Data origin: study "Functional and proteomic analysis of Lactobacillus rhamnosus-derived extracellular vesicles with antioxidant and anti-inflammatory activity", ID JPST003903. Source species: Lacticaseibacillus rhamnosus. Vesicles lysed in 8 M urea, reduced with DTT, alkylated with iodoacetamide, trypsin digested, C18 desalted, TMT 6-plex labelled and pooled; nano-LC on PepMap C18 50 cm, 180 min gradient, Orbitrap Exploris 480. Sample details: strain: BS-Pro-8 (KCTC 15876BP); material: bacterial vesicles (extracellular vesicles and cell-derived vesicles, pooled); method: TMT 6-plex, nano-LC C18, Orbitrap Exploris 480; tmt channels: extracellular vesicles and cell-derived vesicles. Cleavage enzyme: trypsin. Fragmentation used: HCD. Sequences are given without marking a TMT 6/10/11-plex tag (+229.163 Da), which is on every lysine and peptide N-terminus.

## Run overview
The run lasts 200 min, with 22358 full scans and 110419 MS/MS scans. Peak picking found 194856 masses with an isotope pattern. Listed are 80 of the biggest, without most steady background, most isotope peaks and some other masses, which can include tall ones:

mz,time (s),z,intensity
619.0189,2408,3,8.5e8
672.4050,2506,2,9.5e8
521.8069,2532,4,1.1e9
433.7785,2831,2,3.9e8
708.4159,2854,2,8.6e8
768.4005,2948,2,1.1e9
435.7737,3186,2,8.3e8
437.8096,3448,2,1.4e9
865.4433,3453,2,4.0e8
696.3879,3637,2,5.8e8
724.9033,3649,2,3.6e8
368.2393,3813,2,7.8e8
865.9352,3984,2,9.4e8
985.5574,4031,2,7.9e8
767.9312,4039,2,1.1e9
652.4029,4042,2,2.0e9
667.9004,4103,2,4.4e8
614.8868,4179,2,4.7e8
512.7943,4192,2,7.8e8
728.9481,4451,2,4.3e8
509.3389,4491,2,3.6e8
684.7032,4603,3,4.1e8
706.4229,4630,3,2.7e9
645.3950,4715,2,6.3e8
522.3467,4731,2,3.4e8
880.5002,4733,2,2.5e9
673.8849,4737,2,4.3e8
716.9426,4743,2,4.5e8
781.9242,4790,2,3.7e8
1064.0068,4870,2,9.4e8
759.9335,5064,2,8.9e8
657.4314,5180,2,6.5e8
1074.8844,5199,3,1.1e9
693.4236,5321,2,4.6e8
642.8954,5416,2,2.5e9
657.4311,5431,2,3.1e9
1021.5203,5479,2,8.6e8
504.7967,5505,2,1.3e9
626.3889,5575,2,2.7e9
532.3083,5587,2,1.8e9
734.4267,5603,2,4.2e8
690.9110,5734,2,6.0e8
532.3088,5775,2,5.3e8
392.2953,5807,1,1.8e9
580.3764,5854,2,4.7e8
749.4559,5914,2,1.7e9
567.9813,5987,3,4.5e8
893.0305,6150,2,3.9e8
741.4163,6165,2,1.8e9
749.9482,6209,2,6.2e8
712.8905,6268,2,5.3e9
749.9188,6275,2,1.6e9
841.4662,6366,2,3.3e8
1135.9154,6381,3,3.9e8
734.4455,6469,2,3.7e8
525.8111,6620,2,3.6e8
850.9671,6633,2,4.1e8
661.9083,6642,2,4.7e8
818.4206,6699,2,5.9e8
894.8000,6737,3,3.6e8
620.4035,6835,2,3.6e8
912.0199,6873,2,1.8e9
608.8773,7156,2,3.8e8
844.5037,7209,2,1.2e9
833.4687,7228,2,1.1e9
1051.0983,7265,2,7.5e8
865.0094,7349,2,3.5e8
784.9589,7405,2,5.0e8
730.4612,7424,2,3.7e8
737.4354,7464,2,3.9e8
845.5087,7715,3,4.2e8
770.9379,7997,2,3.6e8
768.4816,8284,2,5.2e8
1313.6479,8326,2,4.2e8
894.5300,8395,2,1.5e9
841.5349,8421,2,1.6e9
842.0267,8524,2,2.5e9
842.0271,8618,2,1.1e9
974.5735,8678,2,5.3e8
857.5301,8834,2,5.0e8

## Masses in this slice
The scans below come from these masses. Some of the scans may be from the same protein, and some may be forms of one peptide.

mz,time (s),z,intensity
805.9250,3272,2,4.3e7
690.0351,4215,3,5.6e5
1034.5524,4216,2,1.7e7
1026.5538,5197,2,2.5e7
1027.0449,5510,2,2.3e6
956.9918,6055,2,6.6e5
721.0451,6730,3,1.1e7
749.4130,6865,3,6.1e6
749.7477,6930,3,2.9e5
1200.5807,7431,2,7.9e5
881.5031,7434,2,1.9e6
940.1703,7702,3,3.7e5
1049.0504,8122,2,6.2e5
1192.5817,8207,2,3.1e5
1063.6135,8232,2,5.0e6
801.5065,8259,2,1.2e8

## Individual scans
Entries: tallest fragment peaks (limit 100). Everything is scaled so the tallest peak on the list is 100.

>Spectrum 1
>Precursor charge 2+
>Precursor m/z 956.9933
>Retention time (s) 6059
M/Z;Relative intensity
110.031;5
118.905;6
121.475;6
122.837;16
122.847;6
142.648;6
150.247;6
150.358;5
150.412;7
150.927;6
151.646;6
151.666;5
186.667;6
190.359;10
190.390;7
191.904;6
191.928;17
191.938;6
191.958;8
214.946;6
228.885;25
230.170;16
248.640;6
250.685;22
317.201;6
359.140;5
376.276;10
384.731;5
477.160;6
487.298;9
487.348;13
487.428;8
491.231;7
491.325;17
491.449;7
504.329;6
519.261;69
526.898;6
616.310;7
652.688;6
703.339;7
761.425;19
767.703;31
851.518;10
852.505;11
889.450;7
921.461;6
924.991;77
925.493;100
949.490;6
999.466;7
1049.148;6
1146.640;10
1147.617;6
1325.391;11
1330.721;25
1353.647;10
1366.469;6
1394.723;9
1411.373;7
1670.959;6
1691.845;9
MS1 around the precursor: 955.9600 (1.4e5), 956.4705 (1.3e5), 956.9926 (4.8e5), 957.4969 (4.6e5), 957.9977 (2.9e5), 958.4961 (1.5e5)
Possible sequences: {"SSDPSPM(+15.99)DLFSQK": "almost certain"}
From: Oligopeptide ABC transporter substrate-binding protein (H0N82_03755, A0A853J255)
What each peak is: 925.493 [precursor-CH4SO++ M+1], 924.991 [precursor-CH4SO++], 519.261 [b_3+], 1330.721 [y_10-CH4SO+], 230.170 [whole tag], 1146.640 [y_8-CH4SO+], 851.518 [y_5+], 376.276 [y_1+], 1394.723 [y_10+], 487.298 [y_2-NH3+], 703.339 [b_5+], 616.310 [b_4+], 317.201 [b_1+], 504.329 [y_2+]

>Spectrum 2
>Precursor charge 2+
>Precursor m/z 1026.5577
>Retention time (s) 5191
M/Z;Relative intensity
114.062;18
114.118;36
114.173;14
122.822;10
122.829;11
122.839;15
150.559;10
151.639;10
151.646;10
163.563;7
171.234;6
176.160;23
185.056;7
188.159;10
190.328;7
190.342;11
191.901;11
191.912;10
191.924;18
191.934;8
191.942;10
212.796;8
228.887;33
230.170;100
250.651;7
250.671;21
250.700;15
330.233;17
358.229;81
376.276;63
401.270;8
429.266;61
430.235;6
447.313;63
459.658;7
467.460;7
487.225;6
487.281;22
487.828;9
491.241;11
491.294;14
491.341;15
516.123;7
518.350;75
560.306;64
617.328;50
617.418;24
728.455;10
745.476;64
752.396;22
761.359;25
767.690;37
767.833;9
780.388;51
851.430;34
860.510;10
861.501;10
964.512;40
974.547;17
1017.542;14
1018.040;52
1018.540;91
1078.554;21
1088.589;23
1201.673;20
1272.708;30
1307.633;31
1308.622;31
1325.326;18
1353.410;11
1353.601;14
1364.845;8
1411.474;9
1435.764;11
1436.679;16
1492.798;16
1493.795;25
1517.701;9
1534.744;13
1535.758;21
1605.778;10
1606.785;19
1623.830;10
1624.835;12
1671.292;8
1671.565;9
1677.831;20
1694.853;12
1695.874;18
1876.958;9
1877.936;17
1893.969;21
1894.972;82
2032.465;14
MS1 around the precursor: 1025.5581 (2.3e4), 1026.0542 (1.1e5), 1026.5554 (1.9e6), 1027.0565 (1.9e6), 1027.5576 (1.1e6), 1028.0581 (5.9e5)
Possible sequences: {"QAMGYALNNDQVAAK": "almost certain"}
From: Oligopeptide ABC transporter substrate-binding protein (H0N82_03755, A0A853J255)
What each peak is: 230.170 [whole tag], 1018.540 [precursor-NH3++ M+1], 358.229 [b_1+], 518.350 [y_3+], 560.306 [b_3+], 745.476 [y_5+], 376.276 [y_1+], 447.313 [y_2+], 429.266 [b_2+], 1018.040 [precursor-NH3++], 780.388 [b_5+], 617.328 [b_4+], 964.512 [b_7+], 851.430 [b_6+], 1307.633 [b_10+], 1272.708 [y_10+], 1493.795 [y_12+ M+1], 617.418 [y_4+], 1088.589 [y_8+], 752.396 [a_5+], 1078.554 [b_8+], 1535.758 [b_12+ M+1], 1201.673 [y_9+], 1606.785 [b_13+ M+1], 330.233 [a_1+], 974.547 [y_7+], 1492.798 [y_12+], 1017.542 [precursor-H2O++], 1534.744 [b_12+], 1624.835 [y_13+ M+1], 1435.764 [y_11+], 1605.778 [b_13+], 728.455 [y_5-NH3+], 860.510 [y_6+], 1623.830 [y_13+], 401.270 [a_2+]

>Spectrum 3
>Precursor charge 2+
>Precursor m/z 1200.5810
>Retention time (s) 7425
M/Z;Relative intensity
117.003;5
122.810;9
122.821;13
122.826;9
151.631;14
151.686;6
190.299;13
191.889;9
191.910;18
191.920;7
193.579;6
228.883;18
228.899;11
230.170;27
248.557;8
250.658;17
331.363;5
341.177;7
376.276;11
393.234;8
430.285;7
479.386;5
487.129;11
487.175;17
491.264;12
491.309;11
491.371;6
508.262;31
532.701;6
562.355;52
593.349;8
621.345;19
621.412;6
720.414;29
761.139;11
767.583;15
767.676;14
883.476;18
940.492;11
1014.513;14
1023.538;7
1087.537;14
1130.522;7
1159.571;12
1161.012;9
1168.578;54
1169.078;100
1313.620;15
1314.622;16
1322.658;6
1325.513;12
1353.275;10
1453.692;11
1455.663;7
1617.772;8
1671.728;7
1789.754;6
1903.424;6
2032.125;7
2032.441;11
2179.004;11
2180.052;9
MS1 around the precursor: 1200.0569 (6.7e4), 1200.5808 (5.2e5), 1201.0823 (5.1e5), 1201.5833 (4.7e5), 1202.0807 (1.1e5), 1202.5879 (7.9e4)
Possible sequences: {"YDIVYGM(+15.99)PSDSYSDWK": "almost certain"}
From: Oligopeptide ABC transporter substrate-binding protein (H0N82_03755, A0A853J255)
What each peak is: 1169.078 [precursor-CH4SO++ M+1], 1168.578 [precursor-CH4SO++], 562.355 [y_2+], 508.262 [b_2+], 720.414 [b_4+], 230.170 [whole tag], 621.345 [b_3+], 883.476 [b_5+], 1314.622 [y_9+ M+1], 1313.620 [y_9+], 1087.537 [b_7+], 1014.513 [y_6+], 376.276 [y_1+], 940.492 [b_6+], 593.349 [a_3+], 393.234 [b_1+], 1455.663 [b_11-H2O+], 1023.538 [b_7-CH4SO+]

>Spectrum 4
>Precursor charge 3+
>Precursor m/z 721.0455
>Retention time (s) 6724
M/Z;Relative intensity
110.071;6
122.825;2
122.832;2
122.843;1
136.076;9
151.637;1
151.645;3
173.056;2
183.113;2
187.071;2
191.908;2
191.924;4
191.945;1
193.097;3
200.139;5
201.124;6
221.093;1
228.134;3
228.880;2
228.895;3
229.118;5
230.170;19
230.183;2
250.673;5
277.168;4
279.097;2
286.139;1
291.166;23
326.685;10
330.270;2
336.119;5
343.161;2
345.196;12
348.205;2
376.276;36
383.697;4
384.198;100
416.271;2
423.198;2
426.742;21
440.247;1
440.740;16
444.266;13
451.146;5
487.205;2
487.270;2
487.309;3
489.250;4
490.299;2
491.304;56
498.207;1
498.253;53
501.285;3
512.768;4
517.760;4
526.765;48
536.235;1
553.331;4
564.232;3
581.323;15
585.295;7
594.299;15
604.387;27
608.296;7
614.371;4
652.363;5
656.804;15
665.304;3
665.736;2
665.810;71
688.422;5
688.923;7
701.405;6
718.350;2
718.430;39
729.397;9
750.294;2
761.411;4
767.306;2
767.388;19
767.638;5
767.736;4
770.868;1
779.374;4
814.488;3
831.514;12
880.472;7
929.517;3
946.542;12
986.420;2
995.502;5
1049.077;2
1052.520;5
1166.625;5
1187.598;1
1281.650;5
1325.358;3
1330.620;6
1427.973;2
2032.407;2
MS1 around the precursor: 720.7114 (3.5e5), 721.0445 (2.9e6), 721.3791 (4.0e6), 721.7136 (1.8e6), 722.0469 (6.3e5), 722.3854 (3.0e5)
Possible sequences: {"DVHADIDGYDLNIDK": "almost certain"}
From: Oligopeptide ABC transporter substrate-binding protein (H0N82_03755, A0A853J255)
What each peak is: 384.198 [b_5++], 665.810 [b_10++], 491.304 [y_2+], 498.253 [b_7++], 526.765 [b_8++], 718.430 [y_4+], 376.276 [y_1+], 604.387 [y_3+], 291.166 [b_3++], 230.170 [whole tag], 767.388 [b_5+], 440.740 [b_6++], 581.323 [b_3+], 656.804 [b_10-H2O++], 444.266 [b_2+], 946.542 [y_6+], 345.196 [b_1+], 831.514 [y_5+], 326.685 [b_4++], 136.076 [Imm-Y], 880.472 [b_6+], 608.296 [b_9++], 110.071 [Imm-H], 201.124 [DI-CO internal], 1330.620 [b_10+], 701.405 [y_4-NH3+], 1166.625 [y_8+], 995.502 [b_7+], 1052.520 [b_8+], 652.363 [b_4+], 336.119 [DGY internal], 451.146 [DGYD internal], 229.118 [DI internal], 1281.650 [y_9+], 200.139 [LN-CO internal], 553.331 [a_3+], 489.250 [b_7-H2O++], 517.760 [b_8-H2O++], 779.374 [b_12++], 228.134 [LN internal], 193.097 [GY-CO internal], 814.488 [y_5-NH3+], 929.517 [y_6-NH3+], 416.271 [a_2+], 343.161 [DLN internal], 173.056 [DG internal], 423.198 [VHAD internal], 187.071 [AD internal], 279.097 [YD internal], 286.139 [IDG internal], 221.093 [GY internal]

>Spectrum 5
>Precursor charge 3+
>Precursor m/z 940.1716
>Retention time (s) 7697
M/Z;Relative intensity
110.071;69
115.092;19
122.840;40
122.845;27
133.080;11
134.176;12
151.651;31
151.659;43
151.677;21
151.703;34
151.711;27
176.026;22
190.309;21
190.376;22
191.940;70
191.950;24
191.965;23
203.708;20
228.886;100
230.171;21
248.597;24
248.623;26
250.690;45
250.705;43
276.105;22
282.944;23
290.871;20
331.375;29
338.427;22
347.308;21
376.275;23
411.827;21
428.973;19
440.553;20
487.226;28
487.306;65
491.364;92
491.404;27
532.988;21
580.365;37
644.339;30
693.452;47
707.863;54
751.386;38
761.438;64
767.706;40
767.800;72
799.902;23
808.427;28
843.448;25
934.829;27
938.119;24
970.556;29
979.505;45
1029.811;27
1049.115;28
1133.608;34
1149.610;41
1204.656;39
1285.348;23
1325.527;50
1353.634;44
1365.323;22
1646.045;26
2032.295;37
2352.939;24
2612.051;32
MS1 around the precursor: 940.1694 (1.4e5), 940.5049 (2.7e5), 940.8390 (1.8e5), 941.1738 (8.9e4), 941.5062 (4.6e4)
Possible sequences: {"NISGYTNLGHQSLAYNYLGFK": "almost certain"}
From: Oligopeptide ABC transporter substrate-binding protein (H0N82_03755, A0A853J255)
What each peak is: 110.071 [Imm-H], 707.863 [b_11++], 693.452 [y_4+], 979.505 [b_7+], 1149.610 [b_9+], 1204.656 [y_8+], 751.386 [b_12++], 580.365 [y_3+], 1133.608 [y_7+], 970.556 [y_6+], 843.448 [b_14++], 376.275 [y_1+], 230.171 [whole tag]

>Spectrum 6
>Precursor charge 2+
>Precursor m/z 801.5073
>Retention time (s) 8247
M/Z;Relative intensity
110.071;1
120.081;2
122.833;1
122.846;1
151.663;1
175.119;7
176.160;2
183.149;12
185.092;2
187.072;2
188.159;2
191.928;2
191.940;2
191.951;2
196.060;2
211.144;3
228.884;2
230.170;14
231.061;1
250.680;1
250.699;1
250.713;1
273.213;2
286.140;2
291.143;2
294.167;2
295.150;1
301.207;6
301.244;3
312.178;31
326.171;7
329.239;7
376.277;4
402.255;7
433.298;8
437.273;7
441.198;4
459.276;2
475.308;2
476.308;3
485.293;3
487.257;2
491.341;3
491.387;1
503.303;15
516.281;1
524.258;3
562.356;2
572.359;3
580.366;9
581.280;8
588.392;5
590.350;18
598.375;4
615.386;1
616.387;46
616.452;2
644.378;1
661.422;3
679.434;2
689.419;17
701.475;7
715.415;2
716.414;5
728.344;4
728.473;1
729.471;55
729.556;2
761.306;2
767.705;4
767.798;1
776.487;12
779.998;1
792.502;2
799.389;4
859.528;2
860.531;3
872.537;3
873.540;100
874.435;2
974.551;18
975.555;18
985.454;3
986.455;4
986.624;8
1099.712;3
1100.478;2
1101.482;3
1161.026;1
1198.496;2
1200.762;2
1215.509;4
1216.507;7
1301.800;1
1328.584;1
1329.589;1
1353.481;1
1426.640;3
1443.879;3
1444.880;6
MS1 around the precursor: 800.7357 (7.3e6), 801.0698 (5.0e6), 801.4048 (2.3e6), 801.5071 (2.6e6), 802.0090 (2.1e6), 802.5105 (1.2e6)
Possible sequences: {"ATTLIPPVFGK": "almost certain"}
From: Oligopeptide ABC transporter substrate-binding protein (H0N82_03755, A0A853J255)
What each peak is: 873.540 [y_6+], 729.471 [b_5+], 616.387 [b_4+], 503.303 [b_3+], 230.170 [whole tag], 183.149 [IP-CO internal], 776.487 [y_5+], 580.366 [y_3+], 986.624 [y_7+], 433.298 [y_2+], 701.475 [a_5+], 437.273 [y_6++], 402.255 [b_2+], 301.207 [b_1+], 588.392 [a_4+], 376.277 [y_1+], 598.375 [b_4-H2O+], 661.422 [y_4-H2O+], 485.293 [b_3-H2O+], 1099.712 [y_8+], 211.144 [IP internal], 792.502 [precursor-H2O++], 273.213 [a_1+], 475.308 [a_3+], 679.434 [y_4+], 1200.762 [y_9+], 120.081 [Imm-F], 562.356 [y_3-H2O+], 1301.800 [y_10+]
Likely interfering peptide: VFNVLGDPIDDGEAFGPDHR (3+), giving 175.119 [y_1+], 312.178 [y_2+], 476.308 [b_2+], 524.258 [y_4+], 581.280 [y_5+], 590.350 [b_3+], 689.419 [b_4+], 728.344 [y_6+], 799.389 [y_7+], 859.528 [b_6+], 974.551 [b_7+], 985.454 [y_9+], 1100.478 [y_10+], 1215.509 [y_11+], 1328.584 [y_12+]

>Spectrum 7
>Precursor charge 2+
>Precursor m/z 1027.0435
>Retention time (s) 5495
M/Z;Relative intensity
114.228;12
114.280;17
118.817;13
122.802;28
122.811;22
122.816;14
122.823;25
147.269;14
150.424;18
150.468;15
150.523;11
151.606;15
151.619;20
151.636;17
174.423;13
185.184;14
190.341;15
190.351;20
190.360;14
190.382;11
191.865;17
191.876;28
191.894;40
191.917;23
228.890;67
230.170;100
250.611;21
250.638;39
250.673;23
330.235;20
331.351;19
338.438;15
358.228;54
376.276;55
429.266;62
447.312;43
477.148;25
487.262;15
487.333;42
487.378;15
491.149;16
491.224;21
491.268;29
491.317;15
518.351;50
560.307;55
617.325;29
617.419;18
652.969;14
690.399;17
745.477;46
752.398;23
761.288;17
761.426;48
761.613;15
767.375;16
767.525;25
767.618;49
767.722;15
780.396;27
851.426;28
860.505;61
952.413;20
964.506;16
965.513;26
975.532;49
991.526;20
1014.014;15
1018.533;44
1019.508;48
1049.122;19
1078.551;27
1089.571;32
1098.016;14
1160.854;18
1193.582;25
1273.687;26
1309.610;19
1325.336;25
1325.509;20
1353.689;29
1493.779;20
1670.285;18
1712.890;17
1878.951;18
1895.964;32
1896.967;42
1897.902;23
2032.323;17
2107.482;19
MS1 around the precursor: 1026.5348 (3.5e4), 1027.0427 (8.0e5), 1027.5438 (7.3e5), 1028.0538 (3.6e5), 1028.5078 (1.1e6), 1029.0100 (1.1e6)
Against scan 2, this peptide measures about 0.97 Da heavier. Recurring here: that scan's b_7+, b_8+, y_1+, y_2+, y_3+, y_4+, y_5+ and y_6+. Moved by the same mass: that scan's y_7+ to 975.532, y_8+ to 1089.571, y_10+ to 1273.687, y_12+ to 1493.779.
Possible sequences: {"QAMGYALNN(+0.98)DQVAAK": "almost certain"}
From: Oligopeptide ABC transporter substrate-binding protein (H0N82_03755, A0A853J255)
What each peak is: 230.170 [whole tag], 429.266 [b_2+], 860.505 [y_6+], 560.307 [b_3+], 376.276 [y_1+], 358.228 [b_1+], 518.351 [y_3+], 975.532 [y_7+], 745.477 [y_5+], 1018.533 [precursor-NH3++], 447.312 [y_2+], 1089.571 [y_8+], 617.325 [b_4+], 851.426 [b_6+], 780.396 [b_5+], 1078.551 [b_8+], 1273.687 [y_10+], 1193.582 [b_9+], 752.398 [a_5+], 330.235 [a_1+], 1493.779 [y_12+], 617.419 [y_4+], 964.506 [b_7+]

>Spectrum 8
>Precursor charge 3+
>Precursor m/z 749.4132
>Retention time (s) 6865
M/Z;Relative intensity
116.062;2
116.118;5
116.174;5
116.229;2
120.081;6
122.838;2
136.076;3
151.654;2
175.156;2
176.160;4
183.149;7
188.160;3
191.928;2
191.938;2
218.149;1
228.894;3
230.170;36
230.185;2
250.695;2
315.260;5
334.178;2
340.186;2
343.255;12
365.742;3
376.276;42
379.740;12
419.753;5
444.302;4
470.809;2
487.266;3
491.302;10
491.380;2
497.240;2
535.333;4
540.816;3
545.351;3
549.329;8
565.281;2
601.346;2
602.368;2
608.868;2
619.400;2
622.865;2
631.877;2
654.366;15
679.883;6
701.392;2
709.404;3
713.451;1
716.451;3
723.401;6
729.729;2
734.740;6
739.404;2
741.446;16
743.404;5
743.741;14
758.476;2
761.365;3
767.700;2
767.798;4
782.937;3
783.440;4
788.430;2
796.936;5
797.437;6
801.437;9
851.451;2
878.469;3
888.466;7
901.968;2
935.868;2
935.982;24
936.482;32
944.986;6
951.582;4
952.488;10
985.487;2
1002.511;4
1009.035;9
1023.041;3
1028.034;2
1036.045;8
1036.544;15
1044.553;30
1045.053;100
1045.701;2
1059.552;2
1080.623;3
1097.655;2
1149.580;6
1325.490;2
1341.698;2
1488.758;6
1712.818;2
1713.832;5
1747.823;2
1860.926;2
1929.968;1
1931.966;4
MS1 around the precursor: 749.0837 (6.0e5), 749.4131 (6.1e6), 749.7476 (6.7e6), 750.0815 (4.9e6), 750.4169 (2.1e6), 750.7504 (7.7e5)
Possible sequences: {"LTTGRPIEFNSFYDK": "almost certain"}
From: Oligopeptide ABC transporter substrate-binding protein (H0N82_03755, A0A853J255)
What each peak is: 376.276 [y_1+], 230.170 [whole tag], 936.482 [b_14++ M+1], 935.982 [b_14++], 741.446 [b_5-NH3+], 654.366 [y_3+], 743.741 [precursor-NH3+++], 379.740 [b_5++], 343.255 [b_1+], 491.302 [y_2+], 952.488 [y_14++], 801.437 [y_4+], 549.329 [b_8++], 888.466 [y_5+], 723.401 [b_11++], 797.437 [b_12++ M+1], 120.081 [Imm-F], 679.883 [b_10++], 1149.580 [y_7+], 1488.758 [y_10+], 419.753 [b_6-NH3++], 796.936 [b_12++], 315.260 [a_1+], 743.404 [precursor-H2O+++], 1002.511 [y_6+], 951.582 [b_7-NH3+], 444.302 [b_2+], 1080.623 [b_8-NH3+], 136.076 [Imm-Y], 878.469 [b_13++], 545.351 [b_3+], 540.816 [b_8-NH3++], 340.186 [PIE internal], 901.968 [y_13++], 758.476 [b_5+], 602.368 [b_4+], 985.487 [y_6-NH3+], 1097.655 [b_8+], 851.451 [y_12++], 622.865 [b_9++]

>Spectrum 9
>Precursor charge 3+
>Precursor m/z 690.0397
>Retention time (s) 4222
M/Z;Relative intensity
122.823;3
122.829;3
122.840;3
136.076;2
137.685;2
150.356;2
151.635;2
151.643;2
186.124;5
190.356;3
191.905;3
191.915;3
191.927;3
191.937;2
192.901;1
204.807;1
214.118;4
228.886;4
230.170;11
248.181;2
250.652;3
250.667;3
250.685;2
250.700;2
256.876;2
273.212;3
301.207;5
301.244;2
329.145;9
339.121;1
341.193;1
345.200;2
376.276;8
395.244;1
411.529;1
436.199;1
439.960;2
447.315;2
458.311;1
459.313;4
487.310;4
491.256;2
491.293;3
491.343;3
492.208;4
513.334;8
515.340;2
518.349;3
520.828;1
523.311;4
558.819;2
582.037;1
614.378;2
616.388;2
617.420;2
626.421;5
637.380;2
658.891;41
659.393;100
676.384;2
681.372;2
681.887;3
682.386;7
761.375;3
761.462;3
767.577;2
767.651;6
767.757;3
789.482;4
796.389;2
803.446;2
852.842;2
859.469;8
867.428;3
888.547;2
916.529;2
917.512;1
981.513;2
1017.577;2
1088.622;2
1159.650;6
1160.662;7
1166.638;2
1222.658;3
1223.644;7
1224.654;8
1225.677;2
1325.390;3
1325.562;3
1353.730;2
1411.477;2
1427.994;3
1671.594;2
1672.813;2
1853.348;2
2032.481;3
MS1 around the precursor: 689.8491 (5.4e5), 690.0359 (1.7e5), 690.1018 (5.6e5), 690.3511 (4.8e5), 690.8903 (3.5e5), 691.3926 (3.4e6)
Compared with scan 2, this peptide measures about 16.00 Da heavier. Recurring here: scan 2's y_1+, y_2+, y_3+ and y_4+. Moved by the same mass: scan 2's b_5+ to 796.389, b_6+ to 867.428.
Possible sequences: {"QAM(+15.99)GYALNNDQVAAK": "highly likely"}
From: Oligopeptide ABC transporter substrate-binding protein (H0N82_03755, A0A853J255)
What each peak is: 230.170 [whole tag], 376.276 [y_1+], 518.349 [y_3+], 867.428 [b_6+], 617.420 [y_4+], 447.315 [y_2+], 796.389 [b_5+], 136.076 [Imm-Y]

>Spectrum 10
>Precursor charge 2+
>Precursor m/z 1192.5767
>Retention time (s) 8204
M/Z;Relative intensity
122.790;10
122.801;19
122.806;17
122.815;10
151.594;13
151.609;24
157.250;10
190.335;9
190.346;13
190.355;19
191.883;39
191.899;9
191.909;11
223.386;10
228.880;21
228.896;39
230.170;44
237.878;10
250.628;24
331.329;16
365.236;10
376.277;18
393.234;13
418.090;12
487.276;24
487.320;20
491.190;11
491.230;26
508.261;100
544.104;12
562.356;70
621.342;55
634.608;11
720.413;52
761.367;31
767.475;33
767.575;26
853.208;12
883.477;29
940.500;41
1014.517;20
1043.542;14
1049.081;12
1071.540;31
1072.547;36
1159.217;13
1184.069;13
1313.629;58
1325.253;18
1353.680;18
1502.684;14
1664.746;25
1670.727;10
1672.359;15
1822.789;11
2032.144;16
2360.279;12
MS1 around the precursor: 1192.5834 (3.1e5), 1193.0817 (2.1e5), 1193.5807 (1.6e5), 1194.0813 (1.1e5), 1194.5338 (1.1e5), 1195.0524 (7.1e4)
Compared with scan 3, the neutral mass is about 16.01 Da lighter. Recurring here: that scan's b_3+, b_4+, b_5+, b_6+, y_1+, y_2+, y_6+ and y_9+. Moved by the same mass: that scan's b_7+ to 1071.540.
Possible sequences: {"YDIVYGMPSDSYSDWK": "almost certain"}
From: Oligopeptide ABC transporter substrate-binding protein (H0N82_03755, A0A853J255)
What each peak is: 508.261 [b_2+], 562.356 [y_2+], 1313.629 [y_9+], 621.342 [b_3+], 720.413 [b_4+], 230.170 [whole tag], 940.500 [b_6+], 1072.547 [b_7+ M+1], 1071.540 [b_7+], 883.477 [b_5+], 1664.746 [y_12+], 1014.517 [y_6+], 376.277 [y_1+], 1043.542 [a_7+], 393.234 [b_1+], 1184.069 [precursor-NH3++], 365.236 [a_1+]

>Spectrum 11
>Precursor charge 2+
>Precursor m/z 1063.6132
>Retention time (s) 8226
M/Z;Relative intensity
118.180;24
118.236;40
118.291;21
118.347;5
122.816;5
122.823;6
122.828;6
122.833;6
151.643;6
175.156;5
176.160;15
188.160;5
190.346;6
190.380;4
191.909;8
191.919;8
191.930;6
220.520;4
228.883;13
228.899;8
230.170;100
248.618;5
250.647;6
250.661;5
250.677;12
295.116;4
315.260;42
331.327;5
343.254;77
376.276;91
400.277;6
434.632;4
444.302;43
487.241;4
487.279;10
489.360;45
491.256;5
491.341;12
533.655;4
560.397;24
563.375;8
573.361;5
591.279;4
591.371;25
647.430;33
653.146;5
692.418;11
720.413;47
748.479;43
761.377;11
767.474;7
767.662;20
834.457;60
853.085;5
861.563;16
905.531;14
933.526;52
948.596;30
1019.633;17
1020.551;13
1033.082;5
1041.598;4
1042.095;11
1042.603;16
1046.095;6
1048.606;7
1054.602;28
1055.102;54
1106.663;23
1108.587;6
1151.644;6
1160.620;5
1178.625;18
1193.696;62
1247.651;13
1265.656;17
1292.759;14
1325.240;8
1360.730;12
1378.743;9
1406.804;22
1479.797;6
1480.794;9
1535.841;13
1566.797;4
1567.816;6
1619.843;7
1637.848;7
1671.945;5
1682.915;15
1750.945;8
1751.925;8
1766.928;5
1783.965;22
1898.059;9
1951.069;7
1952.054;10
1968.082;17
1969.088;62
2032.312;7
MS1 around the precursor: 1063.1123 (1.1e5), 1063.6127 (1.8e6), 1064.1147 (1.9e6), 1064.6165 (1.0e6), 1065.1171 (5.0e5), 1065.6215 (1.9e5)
Possible sequences: {"ITFENVSSASITSALK": "almost certain"}
From: Oligopeptide ABC transporter substrate-binding protein (H0N82_03755, A0A853J255)
What each peak is: 230.170 [whole tag], 376.276 [y_1+], 343.254 [b_1+], 1193.696 [y_10+], 834.457 [b_5+], 1055.102 [precursor-NH3++], 933.526 [b_6+], 720.413 [b_4+], 489.360 [y_2+], 748.479 [y_5+], 444.302 [b_2+], 315.260 [a_1+], 647.430 [y_4+], 948.596 [y_7+], 1054.602 [precursor-H2O++], 591.371 [b_3+], 560.397 [y_3+], 1106.663 [y_9+], 1783.965 [y_15+], 1406.804 [y_12+], 1178.625 [b_9+], 1265.656 [b_10+], 1019.633 [y_8+], 861.563 [y_6+], 1682.915 [y_14+], 1292.759 [y_11+], 905.531 [a_6+], 1020.551 [b_7+], 1535.841 [y_13+], 1247.651 [b_10-H2O+], 1360.730 [b_11-H2O+], 692.418 [a_4+], 1480.794 [b_12+ M+1], 1378.743 [b_11+], 1750.945 [b_15+], 563.375 [a_3+], 1637.848 [b_14+], 1619.843 [b_14-H2O+], 1479.797 [b_12+], 1160.620 [b_9-H2O+], 573.361 [b_3-H2O+], 1766.928 [y_15-NH3+]

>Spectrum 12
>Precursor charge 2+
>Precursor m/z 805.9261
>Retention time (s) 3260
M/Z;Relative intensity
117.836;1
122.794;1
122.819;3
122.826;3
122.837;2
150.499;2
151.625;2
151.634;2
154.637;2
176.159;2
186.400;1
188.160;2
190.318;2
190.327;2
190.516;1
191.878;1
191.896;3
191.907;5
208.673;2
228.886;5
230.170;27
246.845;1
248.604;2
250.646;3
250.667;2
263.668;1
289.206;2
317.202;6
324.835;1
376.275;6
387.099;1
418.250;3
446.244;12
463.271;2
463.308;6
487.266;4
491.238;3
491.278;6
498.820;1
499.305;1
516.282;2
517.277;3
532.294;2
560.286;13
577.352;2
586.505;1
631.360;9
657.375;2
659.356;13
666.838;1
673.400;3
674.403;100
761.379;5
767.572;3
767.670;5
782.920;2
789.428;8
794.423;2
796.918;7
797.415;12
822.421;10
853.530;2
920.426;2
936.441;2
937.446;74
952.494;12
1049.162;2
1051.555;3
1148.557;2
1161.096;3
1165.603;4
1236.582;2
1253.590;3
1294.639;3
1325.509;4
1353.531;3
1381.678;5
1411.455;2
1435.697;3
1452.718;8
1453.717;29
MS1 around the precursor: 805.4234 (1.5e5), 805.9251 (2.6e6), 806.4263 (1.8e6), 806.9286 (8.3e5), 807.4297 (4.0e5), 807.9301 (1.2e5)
Possible sequences: {"SENVYDPNSK": "almost certain"}
From: Oligopeptide ABC transporter substrate-binding protein (H0N82_03755, A0A853J255)
What each peak is: 674.403 [y_4+], 937.446 [b_6+], 230.170 [whole tag], 659.356 [b_4+], 560.286 [b_3+], 952.494 [y_6+], 797.415 [precursor-NH3++], 446.244 [b_2+], 822.421 [b_5+], 631.360 [a_4+], 789.428 [y_5+], 796.918 [precursor-H2O++], 463.308 [y_2+], 376.275 [y_1+], 317.202 [b_1+], 1165.603 [y_8+], 418.250 [a_2+], 1294.639 [y_9+], 517.277 [y_7-H2O++], 1051.555 [y_7+], 577.352 [y_3+], 657.375 [y_4-NH3+], 794.423 [a_5+], 920.426 [b_6-NH3+], 532.294 [a_3+], 289.206 [a_1+]

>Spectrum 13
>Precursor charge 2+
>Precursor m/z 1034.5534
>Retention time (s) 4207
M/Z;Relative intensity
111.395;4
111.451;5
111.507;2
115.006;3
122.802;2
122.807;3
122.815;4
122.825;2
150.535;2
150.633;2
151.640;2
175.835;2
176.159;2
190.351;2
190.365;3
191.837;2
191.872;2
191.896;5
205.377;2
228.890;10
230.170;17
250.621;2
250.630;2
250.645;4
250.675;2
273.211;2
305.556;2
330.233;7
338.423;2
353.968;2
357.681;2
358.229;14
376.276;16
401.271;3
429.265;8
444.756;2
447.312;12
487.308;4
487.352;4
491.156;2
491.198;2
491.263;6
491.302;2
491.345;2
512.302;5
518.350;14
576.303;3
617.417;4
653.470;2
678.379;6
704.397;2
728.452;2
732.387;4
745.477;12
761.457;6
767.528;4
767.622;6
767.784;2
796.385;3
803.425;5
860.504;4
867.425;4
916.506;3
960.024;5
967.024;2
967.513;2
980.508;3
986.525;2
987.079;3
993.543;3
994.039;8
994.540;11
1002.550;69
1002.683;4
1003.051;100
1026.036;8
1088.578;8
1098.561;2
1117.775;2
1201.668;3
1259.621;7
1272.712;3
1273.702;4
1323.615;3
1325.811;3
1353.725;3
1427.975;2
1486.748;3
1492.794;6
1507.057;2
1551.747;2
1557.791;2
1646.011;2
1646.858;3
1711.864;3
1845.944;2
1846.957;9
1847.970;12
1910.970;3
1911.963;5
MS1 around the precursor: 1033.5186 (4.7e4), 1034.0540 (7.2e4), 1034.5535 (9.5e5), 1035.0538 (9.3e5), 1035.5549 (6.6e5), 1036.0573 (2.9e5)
The same neutral mass as scan 9, at another charge and at about the same time. Recurring here: that scan's b_5+, b_6+, y_1+, y_2+, y_3+ and y_4+.
Possible sequences: {"QAM(+15.99)GYALNNDQVAAK": "almost certain"}
From: Oligopeptide ABC transporter substrate-binding protein (H0N82_03755, A0A853J255)
What each peak is: 1003.051 [precursor-CH4SO++ M+1], 1002.550 [precursor-CH4SO++], 230.170 [whole tag], 376.276 [y_1+], 358.229 [b_1+], 518.350 [y_3+], 447.312 [y_2+], 745.477 [y_5+], 429.265 [b_2+], 1026.036 [precursor-NH3++], 330.233 [a_1+], 1259.621 [b_10-CH4SO+], 1492.794 [y_12+], 803.425 [b_6-CH4SO+], 512.302 [b_3-CH4SO+], 617.417 [y_4+], 732.387 [b_5-CH4SO+], 860.504 [y_6+], 867.425 [b_6+], 1486.748 [b_12-CH4SO+], 796.385 [b_5+], 1272.712 [y_10+], 916.506 [b_7-CH4SO+], 1323.615 [b_10+], 401.271 [a_2+], 980.508 [b_7+], 576.303 [b_3+], 1201.668 [y_9+], 1557.791 [b_13-CH4SO+], 728.452 [y_5-NH3+]

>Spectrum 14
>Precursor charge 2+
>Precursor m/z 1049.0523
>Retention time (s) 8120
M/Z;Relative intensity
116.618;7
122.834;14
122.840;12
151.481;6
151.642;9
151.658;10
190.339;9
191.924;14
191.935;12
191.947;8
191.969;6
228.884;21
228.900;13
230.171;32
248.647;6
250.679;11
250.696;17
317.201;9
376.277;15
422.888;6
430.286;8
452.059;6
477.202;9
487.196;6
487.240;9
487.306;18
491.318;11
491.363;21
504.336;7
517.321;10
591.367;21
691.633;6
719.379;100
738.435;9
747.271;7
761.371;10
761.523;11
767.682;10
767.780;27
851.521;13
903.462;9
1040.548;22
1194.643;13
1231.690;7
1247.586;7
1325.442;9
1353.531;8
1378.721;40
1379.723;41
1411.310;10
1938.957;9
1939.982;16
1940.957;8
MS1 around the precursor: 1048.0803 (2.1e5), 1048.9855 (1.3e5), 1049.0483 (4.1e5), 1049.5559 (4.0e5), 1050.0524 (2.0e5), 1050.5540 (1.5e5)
Relative to scan 1, the neutral mass is about 184.12 Da heavier. Recurring here: that scan's b_1+, y_1+, y_2+ and y_5+.
Possible sequences: {"SLSSDPSPMDLFSQK": "almost certain"}
From: Oligopeptide ABC transporter substrate-binding protein (H0N82_03755, A0A853J255)
What each peak is: 719.379 [b_5+], 1379.723 [y_10+ M+1], 1378.721 [y_10+], 230.171 [whole tag], 1040.548 [precursor-NH3++], 591.367 [y_3+], 487.306 [y_2-NH3+], 376.277 [y_1+], 1194.643 [y_8+], 851.521 [y_5+], 517.321 [b_3+], 317.201 [b_1+], 738.435 [y_4+], 903.462 [b_7+], 430.286 [b_2+], 504.336 [y_2+]

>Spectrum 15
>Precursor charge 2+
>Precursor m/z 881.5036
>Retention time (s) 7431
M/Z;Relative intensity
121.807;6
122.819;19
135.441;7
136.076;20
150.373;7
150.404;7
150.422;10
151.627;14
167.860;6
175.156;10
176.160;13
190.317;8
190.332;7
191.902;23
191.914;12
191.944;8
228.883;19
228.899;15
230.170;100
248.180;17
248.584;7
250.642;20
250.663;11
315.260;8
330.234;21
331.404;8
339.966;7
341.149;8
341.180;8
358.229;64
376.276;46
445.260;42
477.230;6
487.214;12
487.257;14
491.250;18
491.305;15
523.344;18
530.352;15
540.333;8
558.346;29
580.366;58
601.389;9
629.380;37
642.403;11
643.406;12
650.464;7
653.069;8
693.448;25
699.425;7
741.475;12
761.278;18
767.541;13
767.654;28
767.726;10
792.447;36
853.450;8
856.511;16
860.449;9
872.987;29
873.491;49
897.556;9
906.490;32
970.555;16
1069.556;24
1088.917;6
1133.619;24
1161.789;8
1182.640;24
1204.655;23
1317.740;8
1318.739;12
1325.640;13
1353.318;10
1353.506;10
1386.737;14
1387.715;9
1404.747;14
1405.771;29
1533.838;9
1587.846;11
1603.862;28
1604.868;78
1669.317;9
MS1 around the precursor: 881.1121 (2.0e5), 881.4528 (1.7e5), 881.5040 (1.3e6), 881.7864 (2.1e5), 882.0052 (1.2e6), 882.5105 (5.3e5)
Against scan 5, this peptide measures about 1056.50 Da lighter. Shared peaks include scan 5's y_1+, y_3+, y_4+, y_6+, y_7+ and y_8+.
Possible sequences: {"QSLAYNYLGFK": "almost certain"}
From: Oligopeptide ABC transporter substrate-binding protein (H0N82_03755, A0A853J255)
What each peak is: 230.170 [whole tag], 358.229 [b_1+], 580.366 [y_3+], 873.491 [precursor-NH3++ M+1], 376.276 [y_1+], 445.260 [b_2+], 629.380 [b_4+], 792.447 [b_5+], 906.490 [b_6+], 872.987 [precursor-NH3++], 558.346 [b_3+], 693.448 [y_4+], 1069.556 [b_7+], 1133.619 [y_7+], 1182.640 [b_8+], 1204.655 [y_8+], 330.234 [a_1+], 136.076 [Imm-Y], 523.344 [y_2+], 856.511 [y_5+], 970.555 [y_6+], 530.352 [a_3+], 1386.737 [b_10+], 1318.739 [y_9+ M+1], 601.389 [a_4+], 1317.740 [y_9+], 540.333 [b_3-H2O+]

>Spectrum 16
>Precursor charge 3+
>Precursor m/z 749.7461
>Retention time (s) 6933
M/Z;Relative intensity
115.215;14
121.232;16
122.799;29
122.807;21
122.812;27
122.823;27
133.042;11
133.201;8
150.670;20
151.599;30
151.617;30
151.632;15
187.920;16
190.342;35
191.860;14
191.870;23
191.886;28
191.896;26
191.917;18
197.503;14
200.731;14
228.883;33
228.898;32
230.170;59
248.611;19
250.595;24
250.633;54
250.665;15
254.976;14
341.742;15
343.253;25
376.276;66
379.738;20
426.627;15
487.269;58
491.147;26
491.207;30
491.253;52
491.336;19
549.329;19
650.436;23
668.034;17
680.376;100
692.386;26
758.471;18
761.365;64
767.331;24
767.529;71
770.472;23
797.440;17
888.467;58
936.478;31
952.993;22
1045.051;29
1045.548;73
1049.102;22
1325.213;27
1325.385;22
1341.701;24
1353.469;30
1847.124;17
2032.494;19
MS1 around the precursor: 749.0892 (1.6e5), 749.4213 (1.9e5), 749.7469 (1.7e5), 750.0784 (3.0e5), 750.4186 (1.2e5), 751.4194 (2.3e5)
Possible sequences: {"LTTGRPIEFN(+0.98)SFYDK": "about even"}
From: Oligopeptide ABC transporter substrate-binding protein (H0N82_03755, A0A853J255), if the peptide is right
What each peak is: 680.376 [b_10++], 376.276 [y_1+], 230.170 [whole tag], 888.467 [y_5+], 936.478 [b_14++], 343.253 [b_1+], 952.993 [y_14++], 379.738 [b_5++], 549.329 [b_8++], 758.471 [b_5+]

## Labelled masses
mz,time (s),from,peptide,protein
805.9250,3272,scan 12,SENVYDPNSK,Oligopeptide ABC transporter substrate-binding protein (A0A853J255)
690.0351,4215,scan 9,QAM(+15.99)GYALNNDQVAAK,Oligopeptide ABC transporter substrate-binding protein (A0A853J255)
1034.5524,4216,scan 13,QAM(+15.99)GYALNNDQVAAK,Oligopeptide ABC transporter substrate-binding protein (A0A853J255)
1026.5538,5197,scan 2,QAMGYALNNDQVAAK,Oligopeptide ABC transporter substrate-binding protein (A0A853J255)
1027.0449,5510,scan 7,QAMGYALNN(+0.98)DQVAAK,Oligopeptide ABC transporter substrate-binding protein (A0A853J255)
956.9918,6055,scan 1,SSDPSPM(+15.99)DLFSQK,Oligopeptide ABC transporter substrate-binding protein (A0A853J255)
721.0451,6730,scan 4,DVHADIDGYDLNIDK,Oligopeptide ABC transporter substrate-binding protein (A0A853J255)
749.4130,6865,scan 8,LTTGRPIEFNSFYDK,Oligopeptide ABC transporter substrate-binding protein (A0A853J255)
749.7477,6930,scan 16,LTTGRPIEFN(+0.98)SFYDK (only a guess),"Oligopeptide ABC transporter substrate-binding protein (A0A853J255), if the peptide is right"
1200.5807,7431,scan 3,YDIVYGM(+15.99)PSDSYSDWK,Oligopeptide ABC transporter substrate-binding protein (A0A853J255)
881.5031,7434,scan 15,QSLAYNYLGFK,Oligopeptide ABC transporter substrate-binding protein (A0A853J255)
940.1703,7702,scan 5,NISGYTNLGHQSLAYNYLGFK,Oligopeptide ABC transporter substrate-binding protein (A0A853J255)
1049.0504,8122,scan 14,SLSSDPSPMDLFSQK,Oligopeptide ABC transporter substrate-binding protein (A0A853J255)
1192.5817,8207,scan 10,YDIVYGMPSDSYSDWK,Oligopeptide ABC transporter substrate-binding protein (A0A853J255)
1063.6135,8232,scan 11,ITFENVSSASITSALK,Oligopeptide ABC transporter substrate-binding protein (A0A853J255)
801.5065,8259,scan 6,ATTLIPPVFGK,Oligopeptide ABC transporter substrate-binding protein (A0A853J255)

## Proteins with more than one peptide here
- Scans 1, 2, 3, 4, 5, 6, 7, 8, 9, 10, 11, 12, 13, 14 and 15: 11 peptides of Oligopeptide ABC transporter substrate-binding protein (H0N82_03755, A0A853J255). These scans cover residues 273-288, 292-328, 337-346, 354-368, 377-402, 461-475 and 491-505 of its 597 residues. Scan 16 may belong here too.